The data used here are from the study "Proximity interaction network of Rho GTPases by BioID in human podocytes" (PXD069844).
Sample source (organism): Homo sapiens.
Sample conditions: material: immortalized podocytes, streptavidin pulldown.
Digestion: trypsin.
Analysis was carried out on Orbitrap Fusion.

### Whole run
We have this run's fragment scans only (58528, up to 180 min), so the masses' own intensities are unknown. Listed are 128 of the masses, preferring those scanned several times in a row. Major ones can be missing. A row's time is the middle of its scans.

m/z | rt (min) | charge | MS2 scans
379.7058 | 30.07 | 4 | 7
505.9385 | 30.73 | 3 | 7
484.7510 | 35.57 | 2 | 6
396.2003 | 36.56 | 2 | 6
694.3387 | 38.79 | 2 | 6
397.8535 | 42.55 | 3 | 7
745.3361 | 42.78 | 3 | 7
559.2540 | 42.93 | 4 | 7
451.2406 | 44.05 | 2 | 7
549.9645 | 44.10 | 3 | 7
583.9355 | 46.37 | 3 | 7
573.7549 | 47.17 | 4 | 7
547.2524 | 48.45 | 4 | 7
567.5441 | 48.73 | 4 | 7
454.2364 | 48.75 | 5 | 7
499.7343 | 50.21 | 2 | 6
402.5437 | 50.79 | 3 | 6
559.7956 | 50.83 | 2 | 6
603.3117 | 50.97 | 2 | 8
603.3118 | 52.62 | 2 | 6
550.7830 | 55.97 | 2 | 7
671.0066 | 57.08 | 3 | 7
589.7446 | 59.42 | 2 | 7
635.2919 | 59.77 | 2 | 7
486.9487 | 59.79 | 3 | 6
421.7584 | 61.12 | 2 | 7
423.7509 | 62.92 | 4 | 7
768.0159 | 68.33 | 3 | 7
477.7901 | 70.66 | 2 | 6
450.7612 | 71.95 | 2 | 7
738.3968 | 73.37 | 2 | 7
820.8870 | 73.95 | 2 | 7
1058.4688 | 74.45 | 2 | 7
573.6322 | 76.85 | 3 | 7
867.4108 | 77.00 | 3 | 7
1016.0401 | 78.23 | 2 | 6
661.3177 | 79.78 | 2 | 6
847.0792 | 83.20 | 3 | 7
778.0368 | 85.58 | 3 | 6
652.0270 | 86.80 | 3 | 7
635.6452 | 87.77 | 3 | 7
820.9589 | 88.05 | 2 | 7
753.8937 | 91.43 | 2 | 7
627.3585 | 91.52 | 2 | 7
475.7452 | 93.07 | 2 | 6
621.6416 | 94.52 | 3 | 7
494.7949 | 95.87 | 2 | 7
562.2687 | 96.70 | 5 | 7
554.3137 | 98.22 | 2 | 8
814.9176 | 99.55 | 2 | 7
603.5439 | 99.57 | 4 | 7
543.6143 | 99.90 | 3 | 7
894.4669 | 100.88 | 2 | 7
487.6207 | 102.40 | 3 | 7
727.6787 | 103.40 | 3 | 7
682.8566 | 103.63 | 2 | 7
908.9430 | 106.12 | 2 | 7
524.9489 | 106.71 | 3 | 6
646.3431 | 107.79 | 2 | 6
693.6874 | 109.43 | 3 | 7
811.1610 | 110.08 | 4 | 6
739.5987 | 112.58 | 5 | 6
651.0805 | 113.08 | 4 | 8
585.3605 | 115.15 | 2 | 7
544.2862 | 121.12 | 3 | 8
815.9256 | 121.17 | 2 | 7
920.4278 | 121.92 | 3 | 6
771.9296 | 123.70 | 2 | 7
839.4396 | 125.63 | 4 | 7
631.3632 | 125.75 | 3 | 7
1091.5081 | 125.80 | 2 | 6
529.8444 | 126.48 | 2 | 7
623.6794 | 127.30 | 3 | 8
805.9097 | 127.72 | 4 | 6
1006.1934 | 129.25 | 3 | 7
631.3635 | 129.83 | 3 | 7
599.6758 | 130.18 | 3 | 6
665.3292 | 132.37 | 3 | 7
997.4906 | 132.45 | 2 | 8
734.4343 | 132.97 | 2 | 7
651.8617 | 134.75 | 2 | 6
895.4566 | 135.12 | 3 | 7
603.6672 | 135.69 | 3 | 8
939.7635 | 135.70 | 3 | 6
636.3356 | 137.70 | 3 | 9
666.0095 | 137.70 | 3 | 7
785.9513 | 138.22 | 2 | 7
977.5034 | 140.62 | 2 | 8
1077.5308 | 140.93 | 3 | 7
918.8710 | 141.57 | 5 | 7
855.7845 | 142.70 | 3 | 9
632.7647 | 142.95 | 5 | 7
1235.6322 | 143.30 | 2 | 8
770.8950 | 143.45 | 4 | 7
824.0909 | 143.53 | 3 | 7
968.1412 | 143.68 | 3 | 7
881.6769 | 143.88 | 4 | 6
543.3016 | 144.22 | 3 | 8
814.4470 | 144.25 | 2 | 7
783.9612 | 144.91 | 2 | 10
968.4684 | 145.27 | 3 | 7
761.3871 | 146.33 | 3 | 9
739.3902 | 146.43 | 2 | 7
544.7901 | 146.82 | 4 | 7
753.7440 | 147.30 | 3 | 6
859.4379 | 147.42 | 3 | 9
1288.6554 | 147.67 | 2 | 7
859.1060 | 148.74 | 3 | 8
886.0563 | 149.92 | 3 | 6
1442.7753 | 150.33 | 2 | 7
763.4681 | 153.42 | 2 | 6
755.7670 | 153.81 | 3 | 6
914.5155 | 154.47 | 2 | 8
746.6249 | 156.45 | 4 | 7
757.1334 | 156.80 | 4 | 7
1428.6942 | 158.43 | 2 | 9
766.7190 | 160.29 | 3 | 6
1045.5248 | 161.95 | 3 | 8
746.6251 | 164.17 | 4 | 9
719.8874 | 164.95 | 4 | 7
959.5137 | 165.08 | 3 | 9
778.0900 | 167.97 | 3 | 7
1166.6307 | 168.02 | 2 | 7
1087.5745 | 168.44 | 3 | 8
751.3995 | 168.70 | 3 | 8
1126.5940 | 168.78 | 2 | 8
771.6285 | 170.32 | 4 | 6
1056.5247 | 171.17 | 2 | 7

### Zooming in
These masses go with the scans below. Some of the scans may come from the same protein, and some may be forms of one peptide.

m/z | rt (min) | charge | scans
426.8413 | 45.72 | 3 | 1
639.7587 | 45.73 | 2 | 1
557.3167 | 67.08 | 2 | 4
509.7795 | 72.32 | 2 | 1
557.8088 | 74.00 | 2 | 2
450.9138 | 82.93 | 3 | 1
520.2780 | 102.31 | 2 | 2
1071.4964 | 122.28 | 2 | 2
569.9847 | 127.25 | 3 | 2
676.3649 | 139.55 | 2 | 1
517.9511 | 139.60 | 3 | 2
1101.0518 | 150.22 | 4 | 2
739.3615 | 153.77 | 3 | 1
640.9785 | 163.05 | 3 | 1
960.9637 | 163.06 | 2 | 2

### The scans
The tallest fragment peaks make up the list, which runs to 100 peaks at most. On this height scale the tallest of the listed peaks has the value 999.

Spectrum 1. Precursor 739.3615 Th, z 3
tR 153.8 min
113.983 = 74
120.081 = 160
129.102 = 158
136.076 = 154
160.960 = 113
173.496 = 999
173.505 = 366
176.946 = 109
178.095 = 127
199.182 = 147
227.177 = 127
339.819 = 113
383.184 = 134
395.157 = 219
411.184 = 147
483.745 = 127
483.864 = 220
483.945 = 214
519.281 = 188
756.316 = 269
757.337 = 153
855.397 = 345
Peaks accounted for:
- 395.157: y3
- 756.316: y6
- 855.397: y7
- 227.177: b2
- 519.281: b4
- 129.102: y1-18
- 199.182: a2
- 120.081: imm F
- 136.076: imm Y
Candidates, best first:
1. IIEYIGEEEATLVDFVC(+58.01)SK (prob. 0.90)
Source protein: RNA-binding protein 25 (RBM25, P49756)

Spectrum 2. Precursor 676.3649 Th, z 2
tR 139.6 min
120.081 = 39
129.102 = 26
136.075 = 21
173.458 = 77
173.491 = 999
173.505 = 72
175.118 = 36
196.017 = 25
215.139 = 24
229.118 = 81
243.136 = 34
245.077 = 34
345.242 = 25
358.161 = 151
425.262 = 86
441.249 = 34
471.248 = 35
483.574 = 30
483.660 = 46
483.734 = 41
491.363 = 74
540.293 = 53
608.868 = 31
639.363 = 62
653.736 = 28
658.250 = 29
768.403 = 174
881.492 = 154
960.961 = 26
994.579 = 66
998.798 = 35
Peaks accounted for:
- 175.118: y1
- 425.262: y3
- 540.293: y4
- 639.363: y5
- 768.403: y6
- 881.492: y7
- 441.249: y7(2+)
- 994.579: y8
- 229.118: b2
- 358.161: b3
- 471.248: b4
Candidates, best first:
1. LDELLEVDHIR (prob. 0.99)
Source protein: Sterol O-acyltransferase 1 (SOAT1, P35610)

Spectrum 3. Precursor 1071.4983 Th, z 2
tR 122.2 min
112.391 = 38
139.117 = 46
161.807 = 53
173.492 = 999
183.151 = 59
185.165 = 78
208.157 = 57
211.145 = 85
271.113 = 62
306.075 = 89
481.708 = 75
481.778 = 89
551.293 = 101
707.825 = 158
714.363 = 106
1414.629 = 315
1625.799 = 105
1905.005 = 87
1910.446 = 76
Peaks accounted for:
- 551.293: y4
- 714.363: y5
- 1414.629: y11
- 707.825: y11(2+)
- 185.165: a2
- 306.075: SGC(+58.01) internal
Candidates, best first:
1. IVSGC(+58.01)PLPEAC(+58.01)ELYYVNR (prob. 0.60)
Source protein: RNA cytidine acetyltransferase (NAT10, Q9H0A0), if the peptide is right

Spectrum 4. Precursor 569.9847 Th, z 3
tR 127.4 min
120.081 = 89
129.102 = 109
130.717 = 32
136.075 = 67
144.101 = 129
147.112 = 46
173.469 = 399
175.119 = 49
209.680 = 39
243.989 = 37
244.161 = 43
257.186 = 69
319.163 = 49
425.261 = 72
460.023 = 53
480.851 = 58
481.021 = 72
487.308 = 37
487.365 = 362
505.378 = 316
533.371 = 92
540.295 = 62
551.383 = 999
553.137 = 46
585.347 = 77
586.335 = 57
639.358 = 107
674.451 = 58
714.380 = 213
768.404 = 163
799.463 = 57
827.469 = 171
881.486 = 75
Relative to scan 2, the neutral mass is about 356.22 Da heavier. The peaks in common include scan 2's y1, y3, y4, y5, y6 and y7. Shifted by that mass: that scan's b2 to 585.347 (b5 here), b3 to 714.380 (b6 here), b4 to 827.469 (b7 here).
Peaks accounted for:
- 175.119: y1
- 425.261: y3
- 540.295: y4
- 639.358: y5
- 768.404: y6
- 881.486: y7
- 585.347: b5
- 714.380: b6
- 827.469: b7
Candidates, best first:
1. RSLLDELLEVDHIR (prob. 0.99)
Source protein: Sterol O-acyltransferase 1 (SOAT1, P35610)

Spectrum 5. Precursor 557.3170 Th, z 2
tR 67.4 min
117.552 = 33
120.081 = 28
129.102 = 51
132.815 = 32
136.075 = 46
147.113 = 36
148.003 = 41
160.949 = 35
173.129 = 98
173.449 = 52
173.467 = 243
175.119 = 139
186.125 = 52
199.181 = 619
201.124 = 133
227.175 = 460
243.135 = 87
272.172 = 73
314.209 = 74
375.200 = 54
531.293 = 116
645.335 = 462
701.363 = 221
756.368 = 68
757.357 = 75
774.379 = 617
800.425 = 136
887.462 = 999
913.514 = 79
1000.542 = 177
Peaks accounted for:
- 175.119: y1
- 375.200: y3
- 531.293: y5
- 645.335: y6
- 774.379: y7
- 887.462: y8
- 1000.542: y9
- 227.175: b2
- 756.368: y7-18
- 757.357: y7-17
- 199.181: a2
- 243.135: IE internal
Candidates, best first:
1. ILIENGVAER (prob. 0.99)
Source protein: RNA cytidine acetyltransferase (NAT10, Q9H0A0)
Looks chimeric with: SILVSPTGPSR, charge 2, m/z 557.32; its peaks: b2 201.124, b3 314.209, y7 701.363, y8 800.425, y9 913.514

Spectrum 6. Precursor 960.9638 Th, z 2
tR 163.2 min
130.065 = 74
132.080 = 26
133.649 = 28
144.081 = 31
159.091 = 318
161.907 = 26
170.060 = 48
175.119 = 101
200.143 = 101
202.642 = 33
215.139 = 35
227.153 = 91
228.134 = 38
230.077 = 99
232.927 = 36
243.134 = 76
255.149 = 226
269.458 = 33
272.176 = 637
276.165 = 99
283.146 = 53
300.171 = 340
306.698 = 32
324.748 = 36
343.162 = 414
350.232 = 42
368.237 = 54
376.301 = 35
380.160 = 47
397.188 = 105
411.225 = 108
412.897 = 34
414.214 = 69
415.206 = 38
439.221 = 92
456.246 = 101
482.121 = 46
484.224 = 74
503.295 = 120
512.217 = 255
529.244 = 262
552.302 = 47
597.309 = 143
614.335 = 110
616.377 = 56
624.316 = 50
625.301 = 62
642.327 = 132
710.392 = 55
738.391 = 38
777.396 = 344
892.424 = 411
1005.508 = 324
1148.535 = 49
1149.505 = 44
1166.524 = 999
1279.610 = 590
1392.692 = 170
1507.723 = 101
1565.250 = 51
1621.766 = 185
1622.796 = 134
Peaks accounted for:
- 175.119: y1
- 276.165: y2
- 503.295: y4
- 616.377: y5
- 777.396: y6
- 892.424: y7
- 1005.508: y8
- 1166.524: y9
- 1279.610: y10
- 1392.692: y11
- 1507.723: y12
- 1621.766: y13
- 300.171: b2
- 414.214: b3
- 529.244: b4
- 642.327: b5
- 1149.505: y9-17
- 397.188: b3-17
- 512.217: b4-17
- 624.316: b5-18
- 625.301: b5-17
- 738.391: b6-17
- 272.176: a2
- 614.335: a5
- 215.139: IT internal
- 228.134: LN internal
- 230.077: ND internal
- 343.162: LND internal
- 456.246: LNDL internal
- 159.091: imm W
Candidates, best first:
1. WLNDLLC(+58.01)LDC(+58.01)LNITR (prob. 0.99)
Source protein: RNA cytidine acetyltransferase (NAT10, Q9H0A0)

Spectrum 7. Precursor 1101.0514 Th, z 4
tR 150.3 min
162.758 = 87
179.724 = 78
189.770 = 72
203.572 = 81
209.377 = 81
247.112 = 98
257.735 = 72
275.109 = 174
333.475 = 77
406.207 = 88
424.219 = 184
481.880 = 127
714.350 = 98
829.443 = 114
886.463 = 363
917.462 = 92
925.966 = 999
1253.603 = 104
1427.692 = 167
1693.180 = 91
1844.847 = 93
Peaks accounted for:
- 829.443: y7
- 886.463: y8
- 1427.692: y13
- 714.350: y13(2+)
- 925.966: y17(2+)
- 275.109: b2
- 917.462: y17-17(2+)
- 247.112: a2
- 424.219: PPQT internal
Candidates, best first:
1. C(+58.01)LVIDDQLNILPISSHVATM(+15.99)EALPPQTPDESLGPSDLELR (prob. 0.60)
Source protein: RNA cytidine acetyltransferase (NAT10, Q9H0A0), if the peptide is right

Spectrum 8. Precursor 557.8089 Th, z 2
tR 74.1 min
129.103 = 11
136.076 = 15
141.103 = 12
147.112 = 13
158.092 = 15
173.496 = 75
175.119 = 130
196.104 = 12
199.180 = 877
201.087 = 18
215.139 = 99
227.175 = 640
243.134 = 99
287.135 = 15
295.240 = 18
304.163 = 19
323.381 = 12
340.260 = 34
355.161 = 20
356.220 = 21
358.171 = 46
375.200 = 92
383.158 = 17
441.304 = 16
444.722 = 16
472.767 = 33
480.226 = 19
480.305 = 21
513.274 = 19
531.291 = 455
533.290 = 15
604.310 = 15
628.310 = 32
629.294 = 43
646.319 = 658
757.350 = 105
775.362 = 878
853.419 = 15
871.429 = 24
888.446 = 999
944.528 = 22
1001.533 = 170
Against scan 5, this peptide measures about 0.98 Da heavier. Recurring here: scan 5's b2, y1, y3 and y5. Moved by the same mass: that scan's y6 to 646.319, y7 to 775.362, y8 to 888.446, y9 to 1001.533.
Peaks accounted for:
- 175.119: y1
- 304.163: y2
- 375.200: y3
- 531.291: y5
- 646.319: y6
- 775.362: y7
- 888.446: y8
- 444.722: y8(2+)
- 1001.533: y9
- 227.175: b2
- 340.260: b3
- 158.092: y1-17
- 287.135: y2-17
- 358.171: y3-17
- 513.274: y5-18
- 628.310: y6-18
- 629.294: y6-17
- 757.350: y7-18
- 871.429: y8-17
- 199.180: a2
- 201.087: AE internal
- 215.139: IE-28 internal
- 243.134: IE internal
- 356.220: LIE internal
Candidates, best first:
1. ILIEN(+0.98)GVAER (prob. 0.99)
Source protein: RNA cytidine acetyltransferase (NAT10, Q9H0A0)

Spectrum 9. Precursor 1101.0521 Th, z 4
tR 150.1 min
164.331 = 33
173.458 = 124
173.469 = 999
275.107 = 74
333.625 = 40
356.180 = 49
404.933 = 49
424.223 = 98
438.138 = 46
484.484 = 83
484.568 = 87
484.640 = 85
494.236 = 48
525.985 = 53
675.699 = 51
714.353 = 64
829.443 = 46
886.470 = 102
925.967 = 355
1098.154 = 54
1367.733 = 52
Peaks accounted for:
- 829.443: y7
- 886.470: y8
- 714.353: y13(2+)
- 925.967: y17(2+)
- 275.107: b2
- 424.223: PPQT internal
Candidates, best first:
1. C(+58.01)LVIDDQLNILPISSHVATM(+15.99)EALPPQTPDESLGPSDLELR (prob. 0.60)
Source protein: RNA cytidine acetyltransferase (NAT10, Q9H0A0), if the peptide is right

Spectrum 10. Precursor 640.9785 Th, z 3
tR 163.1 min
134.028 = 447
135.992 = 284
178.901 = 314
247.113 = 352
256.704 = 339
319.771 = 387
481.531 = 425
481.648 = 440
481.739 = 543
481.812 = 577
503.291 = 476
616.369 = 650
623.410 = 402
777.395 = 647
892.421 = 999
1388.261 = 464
Same neutral mass as scan 6, in a different charge state and at about the same time. Shared peaks include scan 6's y4, y5, y6 and y7.
Peaks accounted for:
- 503.291: y4
- 616.369: y5
- 777.395: y6
- 892.421: y7
Candidates, best first:
1. WLNDLLC(+58.01)LDC(+58.01)LNITR (prob. 0.90)
Source protein: RNA cytidine acetyltransferase (NAT10, Q9H0A0)

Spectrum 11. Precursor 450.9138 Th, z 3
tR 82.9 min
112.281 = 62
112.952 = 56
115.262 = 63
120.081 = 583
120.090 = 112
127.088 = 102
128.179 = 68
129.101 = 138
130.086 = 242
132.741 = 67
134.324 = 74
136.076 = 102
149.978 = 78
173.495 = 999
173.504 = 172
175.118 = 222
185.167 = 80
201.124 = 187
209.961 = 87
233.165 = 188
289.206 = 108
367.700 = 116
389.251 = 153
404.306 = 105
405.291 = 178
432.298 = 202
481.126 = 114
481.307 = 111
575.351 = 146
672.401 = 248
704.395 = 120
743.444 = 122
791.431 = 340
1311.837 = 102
Peaks accounted for:
- 175.118: y1
- 389.251: y3
- 575.351: y4
- 704.395: y5
- 791.431: y6
- 233.165: a2
- 120.081: imm F
Candidates, best first:
1. FIEGISEK(+58.01)TLR (prob. 0.75)
Source protein: RNA cytidine acetyltransferase (NAT10, Q9H0A0), if the peptide is right

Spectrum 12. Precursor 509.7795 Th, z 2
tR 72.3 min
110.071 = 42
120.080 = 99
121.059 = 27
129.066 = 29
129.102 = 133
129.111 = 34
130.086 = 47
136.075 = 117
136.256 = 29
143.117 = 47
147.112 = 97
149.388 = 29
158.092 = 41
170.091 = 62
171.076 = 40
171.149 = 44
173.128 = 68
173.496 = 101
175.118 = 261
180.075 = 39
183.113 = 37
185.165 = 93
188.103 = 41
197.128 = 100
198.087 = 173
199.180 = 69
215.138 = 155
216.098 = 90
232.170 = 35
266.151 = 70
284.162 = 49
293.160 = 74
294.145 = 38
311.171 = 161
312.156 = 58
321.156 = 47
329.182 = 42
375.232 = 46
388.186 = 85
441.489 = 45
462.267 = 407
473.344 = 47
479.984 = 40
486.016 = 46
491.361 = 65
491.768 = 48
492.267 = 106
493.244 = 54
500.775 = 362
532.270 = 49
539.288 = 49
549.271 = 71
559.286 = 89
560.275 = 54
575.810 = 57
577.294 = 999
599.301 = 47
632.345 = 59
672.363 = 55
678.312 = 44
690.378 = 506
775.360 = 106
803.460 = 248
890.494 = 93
Peaks accounted for:
- 175.118: y1
- 375.232: y3
- 462.267: y4
- 577.294: y5
- 690.378: y6
- 803.460: y7
- 890.494: y8
- 216.098: b2
- 329.182: b3
- 158.092: y1-17
- 559.286: y5-18
- 672.363: y6-18
- 198.087: b2-18
- 311.171: b3-18
- 312.156: b3-17
- 188.103: a2
- 500.775: precursor-18(2+)
Candidates, best first:
1. QSILN(+0.98)SLSR (prob. 0.99)
Source protein: RNA cytidine acetyltransferase (NAT10, Q9H0A0)

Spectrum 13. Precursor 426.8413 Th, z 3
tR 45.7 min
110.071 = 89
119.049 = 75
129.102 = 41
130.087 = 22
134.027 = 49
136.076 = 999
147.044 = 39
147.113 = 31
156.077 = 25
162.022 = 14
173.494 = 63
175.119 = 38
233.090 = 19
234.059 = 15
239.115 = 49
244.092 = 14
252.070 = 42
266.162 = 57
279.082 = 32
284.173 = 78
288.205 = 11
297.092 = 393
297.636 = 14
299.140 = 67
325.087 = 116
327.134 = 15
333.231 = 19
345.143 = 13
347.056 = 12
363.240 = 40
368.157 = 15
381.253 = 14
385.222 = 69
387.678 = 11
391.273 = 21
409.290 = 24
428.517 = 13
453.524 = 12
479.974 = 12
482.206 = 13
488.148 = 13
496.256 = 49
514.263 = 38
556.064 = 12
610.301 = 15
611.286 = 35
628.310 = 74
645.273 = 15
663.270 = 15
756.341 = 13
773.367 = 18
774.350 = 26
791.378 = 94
Peaks accounted for:
- 147.113: y1
- 284.173: y2
- 385.222: y3
- 514.263: y4
- 628.310: y5
- 791.378: y6
- 325.087: b2
- 488.148: b3
- 129.102: y1-18
- 130.087: y1-17
- 266.162: y2-18
- 496.256: y4-18
- 610.301: y5-18
- 611.286: y5-17
- 773.367: y6-18
- 774.350: y6-17
- 387.678: y6-17(2+)
- 297.092: a2
- 239.115: TH internal
- 244.092: NE internal
- 299.140: YY-28 internal
- 327.134: YY internal
- 345.143: NET internal
- 368.157: ETH internal
- 110.071: imm H
- 136.076: imm Y
Candidates, best first:
1. YC(+58.01)YYNETHK (prob. 0.99)
Source protein: RNA cytidine acetyltransferase (NAT10, Q9H0A0)

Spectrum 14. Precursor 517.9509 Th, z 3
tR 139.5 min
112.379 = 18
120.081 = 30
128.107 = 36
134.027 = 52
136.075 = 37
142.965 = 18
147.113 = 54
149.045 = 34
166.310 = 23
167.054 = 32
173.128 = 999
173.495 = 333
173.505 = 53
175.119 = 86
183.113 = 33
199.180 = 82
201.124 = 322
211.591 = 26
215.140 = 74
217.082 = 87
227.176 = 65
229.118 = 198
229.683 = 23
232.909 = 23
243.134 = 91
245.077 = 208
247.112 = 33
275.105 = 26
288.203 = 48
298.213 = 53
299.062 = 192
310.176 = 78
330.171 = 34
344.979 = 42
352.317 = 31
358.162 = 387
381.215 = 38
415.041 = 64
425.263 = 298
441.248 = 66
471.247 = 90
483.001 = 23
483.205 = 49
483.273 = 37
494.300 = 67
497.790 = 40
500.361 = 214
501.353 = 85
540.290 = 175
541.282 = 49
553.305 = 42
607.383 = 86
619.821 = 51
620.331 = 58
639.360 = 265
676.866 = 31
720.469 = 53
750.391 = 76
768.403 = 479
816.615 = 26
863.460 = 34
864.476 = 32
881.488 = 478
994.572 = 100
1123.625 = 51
Compared with scan 4, the neutral mass is about 156.10 Da lighter. Shared peaks include scan 4's y1, y3, y4, y5, y6 and y7.
Peaks accounted for:
- 175.119: y1
- 288.203: y2
- 425.263: y3
- 540.290: y4
- 639.360: y5
- 768.403: y6
- 881.488: y7
- 441.248: y7(2+)
- 994.572: y8
- 497.790: y8(2+)
- 1123.625: y9
- 619.821: y10(2+)
- 201.124: b2
- 750.391: y6-18
- 553.305: y9-18(2+)
- 183.113: b2-18
- 173.128: a2
- 199.180: LL-28 internal
- 215.140: EL-28 internal
- 217.082: DE-28 internal
- 227.176: LL internal
- 229.118: LD internal
- 243.134: EL internal
- 245.077: DE internal
- 358.162: LDE internal
- 471.247: LLDE internal
Candidates, best first:
1. SLLDELLEVDHIR (prob. 0.99)
Source protein: Sterol O-acyltransferase 1 (SOAT1, P35610)

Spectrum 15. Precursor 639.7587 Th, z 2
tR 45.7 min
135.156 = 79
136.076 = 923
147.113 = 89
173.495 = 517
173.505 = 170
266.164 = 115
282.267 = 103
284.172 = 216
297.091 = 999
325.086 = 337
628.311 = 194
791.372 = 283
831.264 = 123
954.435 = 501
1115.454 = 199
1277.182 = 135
The same neutral mass as scan 13, in a different charge state and at about the same time. Recurring here: scan 13's b2, y1, y2, y5 and y6.
Peaks accounted for:
- 147.113: y1
- 284.172: y2
- 628.311: y5
- 791.372: y6
- 954.435: y7
- 1115.454: y8
- 325.086: b2
- 266.164: y2-18
- 297.091: a2
- 136.076: imm Y
Candidates, best first:
1. YC(+58.01)YYNETHK (prob. 0.99)
Source protein: RNA cytidine acetyltransferase (NAT10, Q9H0A0)

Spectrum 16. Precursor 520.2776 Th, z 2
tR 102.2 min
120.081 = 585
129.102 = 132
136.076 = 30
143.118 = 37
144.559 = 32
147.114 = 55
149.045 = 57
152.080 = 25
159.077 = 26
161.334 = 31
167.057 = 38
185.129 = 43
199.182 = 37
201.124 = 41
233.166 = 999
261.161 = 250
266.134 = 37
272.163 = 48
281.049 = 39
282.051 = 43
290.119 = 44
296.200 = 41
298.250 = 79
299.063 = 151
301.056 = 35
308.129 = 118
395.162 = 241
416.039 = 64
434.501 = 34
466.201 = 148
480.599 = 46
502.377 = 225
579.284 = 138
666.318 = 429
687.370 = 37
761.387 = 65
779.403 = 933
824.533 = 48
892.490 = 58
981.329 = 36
Peaks accounted for:
- 147.114: y1
- 308.129: y2
- 395.162: y3
- 466.201: y4
- 579.284: y5
- 666.318: y6
- 779.403: y7
- 892.490: y8
- 261.161: b2
- 129.102: y1-18
- 290.119: y2-18
- 761.387: y7-18
- 233.166: a2
- 159.077: AS internal
- 185.129: LA internal
- 201.124: LS internal
- 272.163: SLA internal
- 120.081: imm F
Candidates, best first:
1. FILSLASC(+58.01)K (prob. 0.99)
Source protein: RNA cytidine acetyltransferase (NAT10, Q9H0A0)

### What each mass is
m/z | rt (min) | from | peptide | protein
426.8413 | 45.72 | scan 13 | YC(+58.01)YYNETHK | NAT10
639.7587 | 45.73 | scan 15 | YC(+58.01)YYNETHK | NAT10
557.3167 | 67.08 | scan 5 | ILIENGVAER | NAT10
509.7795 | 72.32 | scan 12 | QSILN(+0.98)SLSR | NAT10
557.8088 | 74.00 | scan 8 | ILIEN(+0.98)GVAER | NAT10
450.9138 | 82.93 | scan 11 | FIEGISEK(+58.01)TLR (uncertain) | NAT10, if the peptide is right
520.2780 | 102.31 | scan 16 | FILSLASC(+58.01)K | NAT10
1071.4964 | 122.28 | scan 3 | IVSGC(+58.01)PLPEAC(+58.01)ELYYVNR (uncertain) | NAT10, if the peptide is right
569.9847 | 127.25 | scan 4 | RSLLDELLEVDHIR | SOAT1
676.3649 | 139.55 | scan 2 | LDELLEVDHIR | SOAT1
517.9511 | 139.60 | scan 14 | SLLDELLEVDHIR | SOAT1
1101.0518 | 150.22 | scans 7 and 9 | C(+58.01)LVIDDQLNILPISSHVATM(+15.99)EALPPQTPDESLGPSDLELR (uncertain) | NAT10, if the peptide is right
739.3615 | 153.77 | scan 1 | IIEYIGEEEATLVDFVC(+58.01)SK | RBM25
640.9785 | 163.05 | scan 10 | WLNDLLC(+58.01)LDC(+58.01)LNITR | NAT10
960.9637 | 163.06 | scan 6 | WLNDLLC(+58.01)LDC(+58.01)LNITR | NAT10

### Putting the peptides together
- Scans 2, 4 and 14: 3 peptides of Sterol O-acyltransferase 1 (SOAT1, P35610). These scans cover residues 126-139 of its 550 residues.
- Scans 5, 6, 8, 10, 12, 13, 15 and 16: 5 peptides of RNA cytidine acetyltransferase (NAT10, Q9H0A0). These scans cover residues 12-21, 104-112, 187-195, 480-494 and 588-596 of its 1025 residues. Scans 3, 7, 9 and 11 may belong here too.